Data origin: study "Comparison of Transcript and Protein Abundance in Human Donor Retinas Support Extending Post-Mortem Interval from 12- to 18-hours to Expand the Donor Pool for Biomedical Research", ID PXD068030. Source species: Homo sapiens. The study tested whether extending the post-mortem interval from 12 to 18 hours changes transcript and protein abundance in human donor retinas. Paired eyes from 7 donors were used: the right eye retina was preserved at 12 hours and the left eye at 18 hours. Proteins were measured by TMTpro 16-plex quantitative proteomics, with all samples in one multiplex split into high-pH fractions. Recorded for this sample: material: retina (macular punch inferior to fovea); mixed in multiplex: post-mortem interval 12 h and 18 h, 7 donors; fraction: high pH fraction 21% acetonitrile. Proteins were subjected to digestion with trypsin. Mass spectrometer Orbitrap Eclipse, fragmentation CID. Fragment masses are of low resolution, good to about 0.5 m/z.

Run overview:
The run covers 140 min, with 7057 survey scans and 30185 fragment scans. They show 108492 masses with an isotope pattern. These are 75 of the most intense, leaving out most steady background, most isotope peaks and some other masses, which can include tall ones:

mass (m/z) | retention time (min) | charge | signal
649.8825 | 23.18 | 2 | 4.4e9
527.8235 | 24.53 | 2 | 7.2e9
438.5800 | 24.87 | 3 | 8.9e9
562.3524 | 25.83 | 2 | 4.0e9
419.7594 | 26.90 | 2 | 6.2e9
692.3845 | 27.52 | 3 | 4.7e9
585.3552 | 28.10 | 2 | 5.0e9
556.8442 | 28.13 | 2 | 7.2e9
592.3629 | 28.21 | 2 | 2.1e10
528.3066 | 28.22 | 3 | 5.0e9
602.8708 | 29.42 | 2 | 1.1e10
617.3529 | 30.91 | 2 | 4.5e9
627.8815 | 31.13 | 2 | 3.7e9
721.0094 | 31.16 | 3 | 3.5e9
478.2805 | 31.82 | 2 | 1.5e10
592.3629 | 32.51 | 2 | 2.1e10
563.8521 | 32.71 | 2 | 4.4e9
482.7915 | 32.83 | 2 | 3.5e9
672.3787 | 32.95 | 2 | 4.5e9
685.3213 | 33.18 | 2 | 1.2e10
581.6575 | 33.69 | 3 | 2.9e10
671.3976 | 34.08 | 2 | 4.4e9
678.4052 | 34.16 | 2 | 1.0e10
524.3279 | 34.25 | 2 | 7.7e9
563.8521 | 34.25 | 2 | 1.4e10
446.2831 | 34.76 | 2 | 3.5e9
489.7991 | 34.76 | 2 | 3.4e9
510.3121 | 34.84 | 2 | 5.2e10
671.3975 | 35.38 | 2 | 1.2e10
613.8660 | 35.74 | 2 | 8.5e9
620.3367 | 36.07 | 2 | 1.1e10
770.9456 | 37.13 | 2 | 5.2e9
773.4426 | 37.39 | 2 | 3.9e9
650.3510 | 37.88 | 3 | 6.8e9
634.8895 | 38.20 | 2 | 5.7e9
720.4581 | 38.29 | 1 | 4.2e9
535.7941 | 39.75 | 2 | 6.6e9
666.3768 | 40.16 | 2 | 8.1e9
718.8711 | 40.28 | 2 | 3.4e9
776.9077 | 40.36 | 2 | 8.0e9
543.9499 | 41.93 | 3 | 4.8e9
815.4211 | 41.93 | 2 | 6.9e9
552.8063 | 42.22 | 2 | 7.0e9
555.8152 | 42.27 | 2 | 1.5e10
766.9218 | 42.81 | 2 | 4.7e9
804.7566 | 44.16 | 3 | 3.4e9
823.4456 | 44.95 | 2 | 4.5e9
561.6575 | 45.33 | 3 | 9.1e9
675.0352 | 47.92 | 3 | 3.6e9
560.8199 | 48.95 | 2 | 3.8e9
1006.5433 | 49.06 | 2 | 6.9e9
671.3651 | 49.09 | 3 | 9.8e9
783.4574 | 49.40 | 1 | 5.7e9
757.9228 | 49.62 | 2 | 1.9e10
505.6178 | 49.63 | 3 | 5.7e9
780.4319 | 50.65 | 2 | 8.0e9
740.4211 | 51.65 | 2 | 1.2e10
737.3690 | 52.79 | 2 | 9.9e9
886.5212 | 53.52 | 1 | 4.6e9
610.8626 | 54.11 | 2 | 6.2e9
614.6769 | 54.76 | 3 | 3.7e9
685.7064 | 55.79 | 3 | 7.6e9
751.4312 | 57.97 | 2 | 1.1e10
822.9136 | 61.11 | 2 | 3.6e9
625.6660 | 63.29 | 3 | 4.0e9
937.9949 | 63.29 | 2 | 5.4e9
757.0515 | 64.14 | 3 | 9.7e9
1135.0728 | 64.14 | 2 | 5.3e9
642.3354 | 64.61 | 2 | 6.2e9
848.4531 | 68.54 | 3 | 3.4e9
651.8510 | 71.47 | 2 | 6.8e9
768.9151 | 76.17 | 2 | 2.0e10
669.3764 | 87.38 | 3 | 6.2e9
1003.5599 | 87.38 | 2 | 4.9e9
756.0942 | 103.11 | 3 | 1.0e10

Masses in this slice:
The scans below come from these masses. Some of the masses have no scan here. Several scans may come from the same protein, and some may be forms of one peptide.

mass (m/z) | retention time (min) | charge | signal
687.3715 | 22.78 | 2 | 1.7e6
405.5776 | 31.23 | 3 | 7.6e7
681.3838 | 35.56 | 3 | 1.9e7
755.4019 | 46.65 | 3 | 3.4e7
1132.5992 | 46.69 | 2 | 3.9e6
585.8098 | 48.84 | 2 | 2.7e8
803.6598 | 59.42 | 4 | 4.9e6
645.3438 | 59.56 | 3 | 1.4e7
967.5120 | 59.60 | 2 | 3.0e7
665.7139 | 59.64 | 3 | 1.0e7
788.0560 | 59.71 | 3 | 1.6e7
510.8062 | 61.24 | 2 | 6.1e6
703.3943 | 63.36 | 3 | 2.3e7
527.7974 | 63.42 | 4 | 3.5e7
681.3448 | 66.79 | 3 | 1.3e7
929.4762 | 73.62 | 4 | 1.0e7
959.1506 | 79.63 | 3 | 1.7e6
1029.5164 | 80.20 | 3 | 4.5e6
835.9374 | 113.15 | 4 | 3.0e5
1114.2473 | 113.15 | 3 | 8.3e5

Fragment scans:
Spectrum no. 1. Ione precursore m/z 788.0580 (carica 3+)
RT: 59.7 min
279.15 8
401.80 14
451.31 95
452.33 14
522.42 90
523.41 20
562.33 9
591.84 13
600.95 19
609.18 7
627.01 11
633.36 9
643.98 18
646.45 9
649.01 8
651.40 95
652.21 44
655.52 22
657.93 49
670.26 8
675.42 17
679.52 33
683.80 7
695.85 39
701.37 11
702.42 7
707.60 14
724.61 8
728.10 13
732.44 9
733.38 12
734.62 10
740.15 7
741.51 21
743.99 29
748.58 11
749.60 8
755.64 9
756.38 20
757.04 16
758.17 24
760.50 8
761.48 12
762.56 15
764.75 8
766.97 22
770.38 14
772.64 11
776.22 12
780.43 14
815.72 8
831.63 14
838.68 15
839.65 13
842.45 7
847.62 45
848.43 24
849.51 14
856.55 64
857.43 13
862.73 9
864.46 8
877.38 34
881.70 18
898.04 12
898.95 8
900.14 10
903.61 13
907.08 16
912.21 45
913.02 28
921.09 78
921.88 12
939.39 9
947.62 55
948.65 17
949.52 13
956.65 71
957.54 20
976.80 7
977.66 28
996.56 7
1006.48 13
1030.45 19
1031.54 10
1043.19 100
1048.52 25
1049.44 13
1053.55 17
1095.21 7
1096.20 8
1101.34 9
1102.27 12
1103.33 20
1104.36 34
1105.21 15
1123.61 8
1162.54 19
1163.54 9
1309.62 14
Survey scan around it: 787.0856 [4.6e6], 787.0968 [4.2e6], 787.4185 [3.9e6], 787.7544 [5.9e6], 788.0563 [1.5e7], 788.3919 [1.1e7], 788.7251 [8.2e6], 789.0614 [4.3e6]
Ions assigned:
ion	m/z
y1	451.31
y1+i	452.33
y2	522.42
y2+i	523.41
y8^2	600.95
y3-18	633.36
b11-18^2	646.45
y9-18^2	649.01
y3	651.40
y3+i	652.21
b11^2	655.52
y9^2	657.93
b12^2	683.80
b6	701.37
y10^2	707.60
b13^2	741.51
y11^2	758.17
y4	780.43
y12^2	831.63
b15-18^2	847.62
b15^2	856.55
y5-17	864.46
b16^2	921.09
b17-18^2	947.62
b17^2	956.65
y6	996.56
b9	1048.52
b9+i	1049.44
y7	1053.55
b10	1162.54
b10+i	1163.54
b11	1309.62
Putative peptide: LYHSEAFTVNFGDTEEAK[+304.2071]
Confidence: 99%
Alternatives: none close
Protein: Alpha-1-antitrypsin (SERPINA1, P01009)

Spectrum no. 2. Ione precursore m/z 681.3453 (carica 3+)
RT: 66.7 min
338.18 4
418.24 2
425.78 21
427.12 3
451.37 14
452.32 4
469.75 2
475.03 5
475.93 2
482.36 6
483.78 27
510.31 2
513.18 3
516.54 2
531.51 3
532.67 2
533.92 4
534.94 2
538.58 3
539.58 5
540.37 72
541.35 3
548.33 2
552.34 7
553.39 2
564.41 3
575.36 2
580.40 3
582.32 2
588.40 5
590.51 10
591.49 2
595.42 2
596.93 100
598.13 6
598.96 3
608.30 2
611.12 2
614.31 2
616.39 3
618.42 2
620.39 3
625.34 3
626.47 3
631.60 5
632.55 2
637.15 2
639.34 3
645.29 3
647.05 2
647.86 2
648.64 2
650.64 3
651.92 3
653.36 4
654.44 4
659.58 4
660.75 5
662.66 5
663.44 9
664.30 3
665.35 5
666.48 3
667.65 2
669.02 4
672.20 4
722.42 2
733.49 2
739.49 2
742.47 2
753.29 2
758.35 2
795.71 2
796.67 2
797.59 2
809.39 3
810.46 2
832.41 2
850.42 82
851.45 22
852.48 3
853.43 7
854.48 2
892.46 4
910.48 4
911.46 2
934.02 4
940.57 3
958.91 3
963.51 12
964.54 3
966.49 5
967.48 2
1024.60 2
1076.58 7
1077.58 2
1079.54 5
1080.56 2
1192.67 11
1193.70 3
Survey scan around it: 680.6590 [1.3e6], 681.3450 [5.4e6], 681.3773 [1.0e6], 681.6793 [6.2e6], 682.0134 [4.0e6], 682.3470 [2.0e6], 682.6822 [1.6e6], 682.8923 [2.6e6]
Ions assigned:
ion	m/z
y2	338.18
y7^2	425.78
a2	451.37
b6^2	483.78
y4	510.31
b7^2	540.37
a3	580.40
y10^2	595.42
b8^2	596.93
y5	625.34
y7	850.42
y7+i	851.45
b5	853.43
b5+i	854.48
y8	963.51
y8+i	964.54
b6	966.49
b6+i	967.48
y9	1076.58
y9+i	1077.58
b7	1079.54
b7+i	1080.56
b8	1192.67
b8+i	1193.70
Putative peptide: [+304.2071]-SSEMNILIPQDGDYR
Confidence: 99%
Alternatives: none close
Protein: Adenylyl cyclase-associated protein 2 (CAP2, P40123)

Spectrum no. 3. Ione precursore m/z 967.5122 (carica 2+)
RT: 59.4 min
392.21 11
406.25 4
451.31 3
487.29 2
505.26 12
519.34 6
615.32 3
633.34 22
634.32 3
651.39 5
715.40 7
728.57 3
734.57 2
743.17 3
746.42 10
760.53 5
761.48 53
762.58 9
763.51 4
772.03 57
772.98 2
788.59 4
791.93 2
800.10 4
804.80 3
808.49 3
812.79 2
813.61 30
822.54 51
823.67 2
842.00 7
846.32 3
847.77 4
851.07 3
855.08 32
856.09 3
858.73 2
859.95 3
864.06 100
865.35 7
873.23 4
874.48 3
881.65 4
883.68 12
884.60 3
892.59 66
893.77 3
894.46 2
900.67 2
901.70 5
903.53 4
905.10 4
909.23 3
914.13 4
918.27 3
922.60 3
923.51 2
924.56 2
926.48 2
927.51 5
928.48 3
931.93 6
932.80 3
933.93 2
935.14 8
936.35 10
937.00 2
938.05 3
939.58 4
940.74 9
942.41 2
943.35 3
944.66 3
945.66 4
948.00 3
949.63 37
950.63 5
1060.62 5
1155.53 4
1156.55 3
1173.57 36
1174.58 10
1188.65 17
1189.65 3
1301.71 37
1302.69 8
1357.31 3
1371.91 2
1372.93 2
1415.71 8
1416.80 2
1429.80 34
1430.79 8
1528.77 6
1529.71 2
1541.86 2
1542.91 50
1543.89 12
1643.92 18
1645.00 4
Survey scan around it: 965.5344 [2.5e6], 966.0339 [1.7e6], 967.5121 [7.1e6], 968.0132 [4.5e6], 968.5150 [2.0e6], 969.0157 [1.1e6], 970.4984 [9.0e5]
Ions assigned:
ion	m/z
y4	392.21
b1	406.25
y5-18	487.29
y5	505.26
b2	519.34
y6 or b3	633.34
y7	746.42
b4	761.48
b4+i	762.58
b7	1060.62
y11-18	1155.53
y11	1173.57
y11+i	1174.58
b8	1188.65
b8+i	1189.65
y12 or b9	1301.71
y13	1415.71
y13+i	1416.80
b10	1429.80
b10+i	1430.79
y14	1528.77
y14+i	1529.71
b11	1542.91
b11+i	1543.89
b12	1643.92
b12+i	1645.00
Putative peptide: [+304.2071]-TLNQPDSQLQLTTGN
Confidence: 99%
Alternatives: none close
Protein: Alpha-1-antitrypsin (SERPINA1, P01009)

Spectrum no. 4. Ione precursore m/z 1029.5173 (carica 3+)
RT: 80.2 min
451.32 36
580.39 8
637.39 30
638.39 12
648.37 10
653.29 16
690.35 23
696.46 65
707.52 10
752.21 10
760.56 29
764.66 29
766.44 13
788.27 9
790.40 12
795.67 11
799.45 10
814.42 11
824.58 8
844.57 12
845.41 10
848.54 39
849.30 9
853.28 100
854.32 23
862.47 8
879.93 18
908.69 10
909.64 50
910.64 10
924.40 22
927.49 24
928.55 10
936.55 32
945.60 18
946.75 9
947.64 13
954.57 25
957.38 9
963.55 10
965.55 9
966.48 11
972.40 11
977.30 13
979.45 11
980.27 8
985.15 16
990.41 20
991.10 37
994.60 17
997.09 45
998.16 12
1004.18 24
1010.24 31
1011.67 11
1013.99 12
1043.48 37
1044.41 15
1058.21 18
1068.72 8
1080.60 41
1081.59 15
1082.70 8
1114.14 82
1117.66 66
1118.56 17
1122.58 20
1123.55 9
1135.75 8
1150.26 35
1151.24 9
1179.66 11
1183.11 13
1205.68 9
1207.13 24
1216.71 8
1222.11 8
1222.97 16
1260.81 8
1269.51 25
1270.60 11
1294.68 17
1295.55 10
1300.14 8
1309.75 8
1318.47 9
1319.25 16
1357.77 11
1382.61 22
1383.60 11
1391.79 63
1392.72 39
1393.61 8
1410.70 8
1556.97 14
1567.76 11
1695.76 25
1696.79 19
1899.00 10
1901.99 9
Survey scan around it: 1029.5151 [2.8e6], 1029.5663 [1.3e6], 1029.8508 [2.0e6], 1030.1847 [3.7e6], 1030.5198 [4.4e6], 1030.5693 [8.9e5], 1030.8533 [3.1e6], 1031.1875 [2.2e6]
Ions assigned:
ion	m/z
y1	451.32
y2	637.39
y2+i	638.39
b4-98	690.35
y9^2	696.46
y10^2	760.56
y3	766.44
b4	788.27
b13-98^2	799.45
y11^2	824.58
b13^2	848.54
y12^2 or y4	853.28
y13^2	909.64
b15-18^2 or b7-98	945.60
b15^2	954.57
y5	966.48
b6	972.40
prec-98^3	997.09
b16^2	1004.18
b7	1043.48
b7+i	1044.41
y16^2	1058.21
b18-98^2	1068.72
y6	1080.60
y6+i	1081.59
b18^2	1117.66
y18^2	1150.26
y7	1179.66
b20-18^2	1216.71
b9	1269.51
b9+i	1270.60
y8	1294.68
y8+i	1295.55
b21-18^2	1309.75
b10	1382.61
b10+i	1383.60
y9	1391.79
y9+i	1392.72
b12	1567.76
b13	1695.76
b13+i	1696.79
Putative peptide: [+304.2071]-QS[+79.9663]STPSAPELGQQPDVNISEWK[+304.2071]
Confidence: 45%
Alternatives: [+304.2071]-QSS[+79.9663]TPSAPELGQQPDVNISEWK[+304.2071] - 30%; [+304.2071]-QSST[+79.9663]PSAPELGQQPDVNISEWK[+304.2071] - 20%
Protein: Phosphorylase b kinase regulatory subunit beta (PHKB, Q93100)

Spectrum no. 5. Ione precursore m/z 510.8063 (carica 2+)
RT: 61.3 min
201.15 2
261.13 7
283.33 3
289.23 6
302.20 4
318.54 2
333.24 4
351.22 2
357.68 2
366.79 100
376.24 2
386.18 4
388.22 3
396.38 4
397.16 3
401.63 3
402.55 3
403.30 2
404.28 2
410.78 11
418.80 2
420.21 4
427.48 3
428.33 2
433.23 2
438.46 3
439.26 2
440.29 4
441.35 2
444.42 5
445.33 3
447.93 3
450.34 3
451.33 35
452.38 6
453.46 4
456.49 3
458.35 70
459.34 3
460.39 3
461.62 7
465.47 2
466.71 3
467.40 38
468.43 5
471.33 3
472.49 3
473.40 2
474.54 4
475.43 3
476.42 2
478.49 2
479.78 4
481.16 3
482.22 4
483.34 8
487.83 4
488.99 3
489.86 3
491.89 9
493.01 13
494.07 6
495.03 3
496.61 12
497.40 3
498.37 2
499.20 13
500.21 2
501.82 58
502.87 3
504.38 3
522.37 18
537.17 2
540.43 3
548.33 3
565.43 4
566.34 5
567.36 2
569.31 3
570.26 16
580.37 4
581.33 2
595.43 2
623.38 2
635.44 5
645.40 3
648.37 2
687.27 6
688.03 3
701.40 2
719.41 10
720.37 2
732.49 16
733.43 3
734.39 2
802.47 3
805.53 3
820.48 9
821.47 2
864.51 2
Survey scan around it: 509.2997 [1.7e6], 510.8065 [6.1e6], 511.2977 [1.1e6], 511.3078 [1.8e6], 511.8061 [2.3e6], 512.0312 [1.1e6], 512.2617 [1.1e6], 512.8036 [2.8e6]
Ions assigned: no ion series assigned
Putative peptide: unidentified

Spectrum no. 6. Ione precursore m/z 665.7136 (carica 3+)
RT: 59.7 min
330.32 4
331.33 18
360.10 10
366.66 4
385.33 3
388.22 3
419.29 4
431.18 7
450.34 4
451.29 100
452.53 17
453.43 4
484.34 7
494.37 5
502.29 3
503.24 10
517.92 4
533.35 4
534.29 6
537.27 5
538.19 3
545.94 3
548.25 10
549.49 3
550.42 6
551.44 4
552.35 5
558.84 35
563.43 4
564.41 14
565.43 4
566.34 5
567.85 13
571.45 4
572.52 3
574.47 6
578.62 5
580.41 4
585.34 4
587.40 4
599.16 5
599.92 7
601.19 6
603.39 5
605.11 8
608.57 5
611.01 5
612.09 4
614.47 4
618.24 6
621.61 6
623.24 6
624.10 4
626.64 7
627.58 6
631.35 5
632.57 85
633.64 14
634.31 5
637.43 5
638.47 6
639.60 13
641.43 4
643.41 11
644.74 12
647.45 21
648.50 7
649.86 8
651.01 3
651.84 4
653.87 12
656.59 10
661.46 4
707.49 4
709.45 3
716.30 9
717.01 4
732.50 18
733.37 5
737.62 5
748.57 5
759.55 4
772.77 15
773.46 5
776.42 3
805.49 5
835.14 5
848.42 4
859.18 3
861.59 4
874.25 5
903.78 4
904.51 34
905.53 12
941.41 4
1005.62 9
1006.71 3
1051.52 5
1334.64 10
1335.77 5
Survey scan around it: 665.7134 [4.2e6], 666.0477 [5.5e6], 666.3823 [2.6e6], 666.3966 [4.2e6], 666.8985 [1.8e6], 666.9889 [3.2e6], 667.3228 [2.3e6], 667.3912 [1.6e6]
Ions assigned:
ion	m/z
y3^2 or b4^2	331.33
y1	451.29
b8^2	503.24
b3	548.25
b9-18^2	558.84
y2	564.41
y2+i	565.43
b9^2	567.85
b10^2	632.57
y3-18 or b4-18	643.41
b12^2	716.30
y4	732.50
y4+i	733.37
b13^2 or y12-18^2	772.77
b6	805.49
y5	861.59
b7	904.51
b7+i	905.53
b8	1005.62
b8+i	1006.71
b11 or y10	1334.64
Putative peptide: [+304.2071]-GADLSGVTEEAPLK[+304.2071]
Confidence: 99%
Alternatives: none close
Protein: Alpha-1-antitrypsin (SERPINA1, P01009)

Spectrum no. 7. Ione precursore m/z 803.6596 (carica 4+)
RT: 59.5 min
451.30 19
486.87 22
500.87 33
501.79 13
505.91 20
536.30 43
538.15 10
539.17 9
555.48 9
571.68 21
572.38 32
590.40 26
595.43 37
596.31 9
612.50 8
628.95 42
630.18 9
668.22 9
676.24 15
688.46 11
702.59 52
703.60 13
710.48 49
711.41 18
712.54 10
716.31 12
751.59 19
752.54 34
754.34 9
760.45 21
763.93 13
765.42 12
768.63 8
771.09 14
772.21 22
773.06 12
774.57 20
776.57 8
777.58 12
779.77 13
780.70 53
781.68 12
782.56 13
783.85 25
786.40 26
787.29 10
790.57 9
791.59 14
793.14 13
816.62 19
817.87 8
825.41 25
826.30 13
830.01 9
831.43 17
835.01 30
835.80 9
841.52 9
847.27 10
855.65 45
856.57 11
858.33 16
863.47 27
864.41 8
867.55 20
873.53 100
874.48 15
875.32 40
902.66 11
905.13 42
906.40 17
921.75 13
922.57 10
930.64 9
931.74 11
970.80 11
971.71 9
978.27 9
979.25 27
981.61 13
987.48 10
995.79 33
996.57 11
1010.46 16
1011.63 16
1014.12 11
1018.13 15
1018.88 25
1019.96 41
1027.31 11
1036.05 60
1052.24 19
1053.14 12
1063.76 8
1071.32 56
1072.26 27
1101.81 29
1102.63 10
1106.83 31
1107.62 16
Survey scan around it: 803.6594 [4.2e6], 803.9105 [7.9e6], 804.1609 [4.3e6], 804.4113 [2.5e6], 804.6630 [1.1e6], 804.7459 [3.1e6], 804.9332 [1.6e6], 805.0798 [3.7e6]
Ions assigned:
ion	m/z
y1	451.30
b7^2	500.87
b8^2	536.30
b3	590.40
y3	595.43
y3+i	596.31
b10^2	628.95
b11^2	702.59
y4	710.48
y4+i	711.41
b19^3	780.70
b13^2	816.62
b20^3	835.01
y12^2	855.65
b6	863.47
b6+i	864.41
y5	873.53
y5+i	874.48
y13^2	905.13
b15^2	931.74
b16^2	995.79
b17^2	1052.24
y16^2	1071.32
b18^2	1101.81
y17^2	1106.83
Putative peptide: [+304.2071]-GIDSEGHAANFVETEQIVHYN[+0.9840]GSK[+304.2071]
Confidence: 98%
Alternatives: none close
Protein: Phosphatidylinositol-3-phosphatase SAC1 (SACM1L, Q9NTJ5)

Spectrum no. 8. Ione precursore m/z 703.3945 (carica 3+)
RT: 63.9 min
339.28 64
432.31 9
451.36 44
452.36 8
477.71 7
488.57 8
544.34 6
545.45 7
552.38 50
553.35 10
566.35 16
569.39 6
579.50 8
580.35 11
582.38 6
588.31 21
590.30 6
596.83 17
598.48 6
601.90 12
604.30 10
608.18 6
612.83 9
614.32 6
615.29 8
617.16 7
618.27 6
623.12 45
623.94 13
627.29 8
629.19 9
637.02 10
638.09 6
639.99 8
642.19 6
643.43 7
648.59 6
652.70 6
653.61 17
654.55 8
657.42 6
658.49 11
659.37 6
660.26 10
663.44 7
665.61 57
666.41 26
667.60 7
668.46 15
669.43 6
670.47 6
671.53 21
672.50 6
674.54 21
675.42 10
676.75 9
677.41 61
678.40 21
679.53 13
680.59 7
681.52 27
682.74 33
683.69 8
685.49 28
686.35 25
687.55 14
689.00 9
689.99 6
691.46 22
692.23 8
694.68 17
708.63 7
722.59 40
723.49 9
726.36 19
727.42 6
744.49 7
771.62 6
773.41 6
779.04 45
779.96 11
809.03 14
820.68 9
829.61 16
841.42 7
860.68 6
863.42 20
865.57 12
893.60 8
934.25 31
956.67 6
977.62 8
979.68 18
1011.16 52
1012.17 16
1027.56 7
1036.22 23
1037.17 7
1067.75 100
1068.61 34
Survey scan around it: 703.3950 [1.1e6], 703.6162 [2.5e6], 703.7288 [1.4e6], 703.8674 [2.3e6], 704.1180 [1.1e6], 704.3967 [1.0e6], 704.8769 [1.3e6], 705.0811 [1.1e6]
Ions assigned:
ion	m/z
y1	451.36
y1+i	452.36
y2	552.38
y2+i	553.35
y7^2	566.35
b5-17	604.30
y8^2	623.12
y3	665.61
y3+i	666.41
b12^2	722.59
y10^2	744.49
b13^2	779.04
y11^2	809.03
b14-18^2	820.68
b14^2	829.61
y12^2	865.57
y5	893.60
y13^2	934.25
b8	977.62
Putative peptide: LQHLENELTHDIITK[+304.2071]
Confidence: 99%
Alternatives: none close
Protein: Alpha-1-antitrypsin (SERPINA1, P01009)

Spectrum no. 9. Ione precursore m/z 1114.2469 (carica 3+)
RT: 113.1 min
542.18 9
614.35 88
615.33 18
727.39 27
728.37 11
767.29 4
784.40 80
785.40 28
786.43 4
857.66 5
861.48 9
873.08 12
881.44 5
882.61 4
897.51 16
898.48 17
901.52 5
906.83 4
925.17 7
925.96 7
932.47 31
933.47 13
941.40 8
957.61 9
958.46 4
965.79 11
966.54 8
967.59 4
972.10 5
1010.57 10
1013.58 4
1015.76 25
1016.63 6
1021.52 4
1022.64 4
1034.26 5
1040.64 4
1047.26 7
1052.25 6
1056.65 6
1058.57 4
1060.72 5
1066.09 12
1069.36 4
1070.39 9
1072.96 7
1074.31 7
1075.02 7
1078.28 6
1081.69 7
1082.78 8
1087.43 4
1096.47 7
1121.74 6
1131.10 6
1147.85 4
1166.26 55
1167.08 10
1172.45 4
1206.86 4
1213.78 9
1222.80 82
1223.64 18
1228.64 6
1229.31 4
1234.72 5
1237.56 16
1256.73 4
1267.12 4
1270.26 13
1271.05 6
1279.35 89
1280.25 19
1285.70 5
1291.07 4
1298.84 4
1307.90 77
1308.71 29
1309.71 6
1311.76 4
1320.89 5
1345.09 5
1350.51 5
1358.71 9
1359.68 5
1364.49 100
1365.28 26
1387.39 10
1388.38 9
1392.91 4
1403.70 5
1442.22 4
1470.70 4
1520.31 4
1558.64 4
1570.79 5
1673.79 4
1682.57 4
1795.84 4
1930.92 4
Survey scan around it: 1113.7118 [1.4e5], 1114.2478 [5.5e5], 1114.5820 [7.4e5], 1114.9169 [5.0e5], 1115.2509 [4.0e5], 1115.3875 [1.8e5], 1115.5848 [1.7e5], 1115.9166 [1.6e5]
Ions assigned:
ion	m/z
y6	614.35
y6+i	615.33
y7	727.39
y7+i	728.37
y8	784.40
y8+i	785.40
b6	861.48
b15^2	873.08
y9	897.51
b7	932.47
b7+i	933.47
b16^2	965.79
y10	1010.57
b17^2	1015.76
b18^2	1066.09
y11	1081.69
b20^2	1166.26
b21-18^2	1213.78
b21^2	1222.80
b22-18^2	1270.26
b22^2	1279.35
b23^2	1307.90
y13	1311.76
b11	1358.71
b11+i	1359.68
b24^2	1364.49
b25-18^2	1403.70
b14	1673.79
b16	1930.92
Putative peptide: [+304.2071]-EAGVEAAPETVEADAWVTEALLGLPAAAER
Confidence: 90%
Alternatives: none close
Protein: KN motif and ankyrin repeat domain-containing protein 3 (KANK3, Q6NY19)

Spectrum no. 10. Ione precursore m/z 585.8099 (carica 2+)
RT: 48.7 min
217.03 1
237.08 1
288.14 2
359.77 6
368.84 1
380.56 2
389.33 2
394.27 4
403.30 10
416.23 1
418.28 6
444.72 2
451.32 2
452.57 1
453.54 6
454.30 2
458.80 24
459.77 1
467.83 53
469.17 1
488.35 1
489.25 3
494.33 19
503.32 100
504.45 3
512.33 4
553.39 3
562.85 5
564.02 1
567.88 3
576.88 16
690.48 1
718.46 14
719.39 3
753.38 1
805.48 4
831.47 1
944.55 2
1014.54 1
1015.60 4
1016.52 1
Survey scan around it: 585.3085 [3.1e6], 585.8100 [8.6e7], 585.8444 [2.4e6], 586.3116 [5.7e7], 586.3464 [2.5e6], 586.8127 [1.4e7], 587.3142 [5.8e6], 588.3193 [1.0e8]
Ions assigned:
ion	m/z
b4^2	403.30
b1	418.28
b5-18^2	458.80
b5^2	467.83
b6-18^2	494.33
b6^2	503.32
a2	553.39
prec-18^2	576.88
b3	718.46
b3+i	719.39
b4	805.48
Putative peptide: [+304.2071]-LYHSEAF
Confidence: 95%
Alternatives: none close
Protein: Alpha-1-antitrypsin (SERPINA1, P01009)

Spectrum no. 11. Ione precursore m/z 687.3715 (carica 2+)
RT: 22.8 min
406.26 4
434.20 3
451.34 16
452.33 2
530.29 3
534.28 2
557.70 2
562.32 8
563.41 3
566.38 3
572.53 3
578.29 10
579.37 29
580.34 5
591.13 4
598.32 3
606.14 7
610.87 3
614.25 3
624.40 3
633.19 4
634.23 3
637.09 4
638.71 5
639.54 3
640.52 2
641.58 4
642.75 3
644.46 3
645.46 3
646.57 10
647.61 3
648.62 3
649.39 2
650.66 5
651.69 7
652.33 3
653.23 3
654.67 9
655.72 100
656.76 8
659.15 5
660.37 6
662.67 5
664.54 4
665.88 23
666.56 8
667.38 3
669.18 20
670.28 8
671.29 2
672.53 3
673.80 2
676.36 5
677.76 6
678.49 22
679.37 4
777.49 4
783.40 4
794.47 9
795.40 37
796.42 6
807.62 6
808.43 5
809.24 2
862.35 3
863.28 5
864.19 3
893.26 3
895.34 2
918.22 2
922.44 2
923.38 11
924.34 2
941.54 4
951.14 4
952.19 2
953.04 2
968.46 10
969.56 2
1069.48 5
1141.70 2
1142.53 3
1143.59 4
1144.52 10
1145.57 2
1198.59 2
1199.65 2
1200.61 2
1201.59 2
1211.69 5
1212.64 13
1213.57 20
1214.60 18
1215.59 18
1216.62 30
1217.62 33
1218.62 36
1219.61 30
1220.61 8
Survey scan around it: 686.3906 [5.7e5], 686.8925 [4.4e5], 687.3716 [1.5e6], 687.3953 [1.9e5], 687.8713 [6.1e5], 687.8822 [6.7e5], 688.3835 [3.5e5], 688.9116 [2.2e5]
Ions assigned:
ion	m/z
b1	406.26
y1	451.34
y1+i	452.33
y2-17	562.32
y2-17+i	563.41
b2	566.38
y2	579.37
y2+i	580.34
y3-18	676.36
prec-18^2	678.49
b5	795.40
b5+i	796.42
b6	923.38
b6+i	924.34
y6	968.46
y6+i	969.56
Putative peptide: [+304.2071]-TC[+57.0215]GGDQK[+304.2071]
Confidence: 70%
Alternatives: none close
Protein: Phosphorylase b kinase regulatory subunit beta (PHKB, Q93100), if the peptide is right

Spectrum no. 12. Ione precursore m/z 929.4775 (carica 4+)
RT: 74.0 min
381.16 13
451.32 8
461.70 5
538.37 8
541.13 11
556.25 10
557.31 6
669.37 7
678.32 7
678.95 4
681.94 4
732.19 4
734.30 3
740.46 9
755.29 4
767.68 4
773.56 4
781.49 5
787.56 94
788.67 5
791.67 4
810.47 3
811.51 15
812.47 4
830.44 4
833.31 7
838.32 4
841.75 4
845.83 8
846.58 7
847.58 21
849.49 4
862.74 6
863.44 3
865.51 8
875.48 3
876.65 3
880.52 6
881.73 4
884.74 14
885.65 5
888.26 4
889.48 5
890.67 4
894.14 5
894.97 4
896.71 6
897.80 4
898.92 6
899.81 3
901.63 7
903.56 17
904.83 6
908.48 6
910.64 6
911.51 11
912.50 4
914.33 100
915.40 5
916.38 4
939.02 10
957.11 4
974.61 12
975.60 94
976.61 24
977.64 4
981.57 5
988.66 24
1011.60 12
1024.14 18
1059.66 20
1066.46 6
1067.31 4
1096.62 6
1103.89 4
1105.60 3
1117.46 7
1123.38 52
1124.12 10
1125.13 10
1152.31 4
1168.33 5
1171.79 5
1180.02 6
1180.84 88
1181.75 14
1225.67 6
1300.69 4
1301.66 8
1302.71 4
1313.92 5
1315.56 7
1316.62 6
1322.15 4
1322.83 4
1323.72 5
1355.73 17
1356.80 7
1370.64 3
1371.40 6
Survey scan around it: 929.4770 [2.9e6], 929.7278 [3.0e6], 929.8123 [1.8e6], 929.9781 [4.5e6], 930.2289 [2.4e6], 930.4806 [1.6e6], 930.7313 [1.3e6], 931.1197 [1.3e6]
Ions assigned:
ion	m/z
y1	451.32
y19^3	787.56
y4	865.51
y23^3	914.33
b6	975.60
b6+i	976.61
y15^2 or b17^2	1011.60
y26^3	1024.14
y19^2	1180.84
y22^2	1322.15
b10	1355.73
b10+i	1356.80
Putative peptide: [+304.2071]-LLDSLEPPGEPGPSTNIPEN[+0.9840]DTVDGREEK[+304.2071]
Confidence: 45%
Alternatives: [+304.2071]-LLDSLEPPGEPGPSTN[+0.9840]IPENDTVDGREEK[+304.2071] - 45%
Protein: Protein TFG (TFG, Q92734)

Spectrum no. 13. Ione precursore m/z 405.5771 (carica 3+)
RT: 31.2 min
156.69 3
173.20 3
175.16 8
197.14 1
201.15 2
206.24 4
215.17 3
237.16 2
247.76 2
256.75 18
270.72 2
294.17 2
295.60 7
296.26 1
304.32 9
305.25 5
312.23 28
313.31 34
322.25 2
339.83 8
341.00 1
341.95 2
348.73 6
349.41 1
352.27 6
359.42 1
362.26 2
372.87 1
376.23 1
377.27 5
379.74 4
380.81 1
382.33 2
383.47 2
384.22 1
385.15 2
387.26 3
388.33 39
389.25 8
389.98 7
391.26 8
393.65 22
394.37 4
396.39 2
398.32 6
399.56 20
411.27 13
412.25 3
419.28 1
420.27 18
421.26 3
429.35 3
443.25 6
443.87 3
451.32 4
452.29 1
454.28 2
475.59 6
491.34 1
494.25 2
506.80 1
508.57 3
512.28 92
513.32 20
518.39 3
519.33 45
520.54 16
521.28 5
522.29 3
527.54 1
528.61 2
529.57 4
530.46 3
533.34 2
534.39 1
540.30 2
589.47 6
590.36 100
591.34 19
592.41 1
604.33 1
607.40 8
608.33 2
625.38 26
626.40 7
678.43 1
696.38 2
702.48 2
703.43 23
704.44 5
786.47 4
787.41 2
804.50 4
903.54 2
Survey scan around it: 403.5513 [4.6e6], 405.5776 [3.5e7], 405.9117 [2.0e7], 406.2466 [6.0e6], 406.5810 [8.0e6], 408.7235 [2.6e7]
Ions assigned:
ion	m/z
y1	175.16
y4^2	256.75
y5-18^2	304.32
y2	312.23
y5^2	313.31
y6^2	348.73
b4^2	352.27
b5-18^2	393.65
y7^2	398.32
prec-18^3	399.56
y3	411.27
y3+i	412.25
b1	420.27
b1+i	421.26
y4-18	494.25
y4	512.28
y4+i	513.32
b2	519.33
b3	590.36
b3+i	591.34
y5-18	607.40
y5	625.38
y5+i	626.40
b4	703.43
b4+i	704.44
b5-18	786.47
b5-18+i	787.41
b5	804.50
Putative peptide: [+304.2071]-DVALTVHR
Confidence: 99%
Alternatives: none close
Protein: Transmembrane protein 237 (TMEM237, Q96Q45)

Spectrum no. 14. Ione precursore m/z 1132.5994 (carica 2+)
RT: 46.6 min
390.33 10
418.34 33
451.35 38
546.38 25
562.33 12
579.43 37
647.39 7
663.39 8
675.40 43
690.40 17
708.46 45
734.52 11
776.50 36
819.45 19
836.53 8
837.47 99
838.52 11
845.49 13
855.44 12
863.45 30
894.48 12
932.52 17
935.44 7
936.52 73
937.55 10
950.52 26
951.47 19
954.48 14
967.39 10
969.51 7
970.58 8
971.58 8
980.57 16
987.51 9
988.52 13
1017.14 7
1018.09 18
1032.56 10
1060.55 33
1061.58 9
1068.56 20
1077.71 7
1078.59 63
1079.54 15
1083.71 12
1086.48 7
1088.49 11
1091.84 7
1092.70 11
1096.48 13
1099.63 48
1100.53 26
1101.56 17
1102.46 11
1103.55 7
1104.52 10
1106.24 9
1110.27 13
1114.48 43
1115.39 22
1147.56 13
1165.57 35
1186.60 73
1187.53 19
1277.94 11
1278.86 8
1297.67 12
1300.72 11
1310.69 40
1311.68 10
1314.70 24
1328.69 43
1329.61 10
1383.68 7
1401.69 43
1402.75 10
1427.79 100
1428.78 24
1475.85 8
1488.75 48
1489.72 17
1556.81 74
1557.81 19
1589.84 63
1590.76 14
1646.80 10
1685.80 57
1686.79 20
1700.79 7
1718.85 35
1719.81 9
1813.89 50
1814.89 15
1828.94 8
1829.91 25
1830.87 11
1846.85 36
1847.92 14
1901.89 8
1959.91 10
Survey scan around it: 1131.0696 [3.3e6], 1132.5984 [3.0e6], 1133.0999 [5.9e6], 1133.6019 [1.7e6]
Ions assigned:
ion	m/z
a1	390.33
b1	418.34
y1	451.35
b2	546.38
y2-17	562.33
y2	579.43
a3	647.39
b3	675.40
y3-18	690.40
y3	708.46
b4	776.50
y4-18	819.45
y4	837.47
y4+i	838.52
b5-18	845.49
b5	863.45
b6-18	932.52
y5	936.52
y5+i	937.55
b6	950.52
b6+i	951.47
b7-18	1060.55
b7	1078.59
b7+i	1079.54
y6	1099.63
y6+i	1100.53
b8-18	1147.56
b8	1165.57
y7	1186.60
y7+i	1187.53
y8-17	1297.67
a9	1300.72
b9-18	1310.69
y8	1314.70
b9	1328.69
b9+i	1329.61
y9-18	1383.68
y9	1401.69
y9+i	1402.75
b10	1427.79
b10+i	1428.78
y10	1488.75
y10+i	1489.72
b11	1556.81
b11+i	1557.81
y11	1589.84
y11+i	1590.76
b12	1685.80
b12+i	1686.79
y12-18	1700.79
y12	1718.85
y12+i	1719.81
b13	1813.89
b13+i	1814.89
y13-18	1828.94
y13-17	1829.91
y13-17+i	1830.87
y13	1846.85
y13+i	1847.92
Putative peptide: [+304.2071]-LQETSSQSYVEEQK[+304.2071]
Confidence: 99%
Alternatives: none close
Protein: Protein KRI1 homolog (KRI1, Q8N9T8)

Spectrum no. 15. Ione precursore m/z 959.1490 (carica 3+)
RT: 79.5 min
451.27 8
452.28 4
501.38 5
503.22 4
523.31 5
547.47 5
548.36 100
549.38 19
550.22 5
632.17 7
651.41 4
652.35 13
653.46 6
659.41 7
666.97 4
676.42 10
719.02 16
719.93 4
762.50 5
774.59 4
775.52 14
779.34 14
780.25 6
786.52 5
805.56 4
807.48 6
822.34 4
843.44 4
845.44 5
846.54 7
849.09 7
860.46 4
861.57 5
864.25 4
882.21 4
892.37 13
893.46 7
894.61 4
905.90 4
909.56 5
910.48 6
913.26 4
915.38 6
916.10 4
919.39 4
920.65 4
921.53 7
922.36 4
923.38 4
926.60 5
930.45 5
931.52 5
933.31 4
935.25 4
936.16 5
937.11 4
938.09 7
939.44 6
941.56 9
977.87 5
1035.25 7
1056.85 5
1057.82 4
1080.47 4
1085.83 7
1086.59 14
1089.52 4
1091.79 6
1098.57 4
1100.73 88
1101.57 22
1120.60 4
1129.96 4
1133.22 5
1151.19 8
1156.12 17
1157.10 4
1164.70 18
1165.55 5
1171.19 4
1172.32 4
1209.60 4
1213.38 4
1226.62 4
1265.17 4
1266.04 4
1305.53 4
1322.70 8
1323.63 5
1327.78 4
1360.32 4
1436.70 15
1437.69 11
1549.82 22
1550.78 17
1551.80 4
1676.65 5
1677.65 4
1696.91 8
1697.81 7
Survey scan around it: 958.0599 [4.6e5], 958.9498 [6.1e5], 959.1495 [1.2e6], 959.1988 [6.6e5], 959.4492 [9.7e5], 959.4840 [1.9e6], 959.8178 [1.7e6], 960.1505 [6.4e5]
Ions assigned:
ion	m/z
y1	451.27
b2	523.31
y2	548.36
y2+i	549.38
b3	652.35
b3+i	653.46
y3-17	659.41
y3	676.42
b10^2	719.02
b11^2	775.52
y4	807.48
y5	921.53
y5+i	922.36
b7	1080.47
b16^2	1100.73
b17^2	1164.70
b8	1209.60
b10	1436.70
b10+i	1437.69
b11	1549.82
b11+i	1550.78
b12	1696.91
b12+i	1697.81
Putative peptide: [+304.2071]-FAEPDSEENIIFEENMQPK[+304.2071]
Confidence: 99%
Alternatives: none close
Protein: Son of sevenless homolog 1 (SOS1, Q07889)

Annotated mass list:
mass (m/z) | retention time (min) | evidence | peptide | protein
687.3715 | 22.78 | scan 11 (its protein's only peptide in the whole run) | [+304.2071]-TC[+57.0215]GGDQK[+304.2071] (uncertain) | PHKB, if the peptide is right (rests on one peptide)
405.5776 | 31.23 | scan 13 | [+304.2071]-DVALTVHR | TMEM237
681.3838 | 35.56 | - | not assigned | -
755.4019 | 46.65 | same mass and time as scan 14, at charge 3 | [+304.2071]-LQETSSQSYVEEQK[+304.2071] | KRI1
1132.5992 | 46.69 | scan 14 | [+304.2071]-LQETSSQSYVEEQK[+304.2071] | KRI1
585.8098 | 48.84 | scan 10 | [+304.2071]-LYHSEAF | SERPINA1
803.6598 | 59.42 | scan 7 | [+304.2071]-GIDSEGHAANFVETEQIVHYN[+0.9840]GSK[+304.2071] | SACM1L
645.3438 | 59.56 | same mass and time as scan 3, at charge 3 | [+304.2071]-TLNQPDSQLQLTTGN | SERPINA1
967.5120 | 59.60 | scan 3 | [+304.2071]-TLNQPDSQLQLTTGN | SERPINA1
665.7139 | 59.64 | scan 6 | [+304.2071]-GADLSGVTEEAPLK[+304.2071] | SERPINA1
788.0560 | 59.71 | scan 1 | LYHSEAFTVNFGDTEEAK[+304.2071] | SERPINA1
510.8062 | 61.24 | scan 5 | not assigned | -
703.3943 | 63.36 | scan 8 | LQHLENELTHDIITK[+304.2071] | SERPINA1
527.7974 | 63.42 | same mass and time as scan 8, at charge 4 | LQHLENELTHDIITK[+304.2071] | SERPINA1
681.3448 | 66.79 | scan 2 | [+304.2071]-SSEMNILIPQDGDYR | CAP2
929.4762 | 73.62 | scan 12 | [+304.2071]-LLDSLEPPGEPGPSTNIPEN[+0.9840]DTVDGREEK[+304.2071] (site uncertain) | TFG
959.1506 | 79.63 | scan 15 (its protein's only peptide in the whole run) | [+304.2071]-FAEPDSEENIIFEENMQPK[+304.2071] | SOS1 (rests on one peptide)
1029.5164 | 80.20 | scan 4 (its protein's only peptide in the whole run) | [+304.2071]-QS[+79.9663]STPSAPELGQQPDVNISEWK[+304.2071] (site uncertain) | PHKB (rests on one peptide)
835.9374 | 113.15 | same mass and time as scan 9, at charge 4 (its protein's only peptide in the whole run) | [+304.2071]-EAGVEAAPETVEADAWVTEALLGLPAAAER | KANK3 (rests on one peptide)
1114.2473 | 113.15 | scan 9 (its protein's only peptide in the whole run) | [+304.2071]-EAGVEAAPETVEADAWVTEALLGLPAAAER | KANK3 (rests on one peptide)

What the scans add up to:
- Scans 1, 3, 6, 8 and 10: 5 peptides of Alpha-1-antitrypsin (SERPINA1, P01009). These scans cover residues 126-140, 161-178, 284-298 and 339-352 of its 418 residues.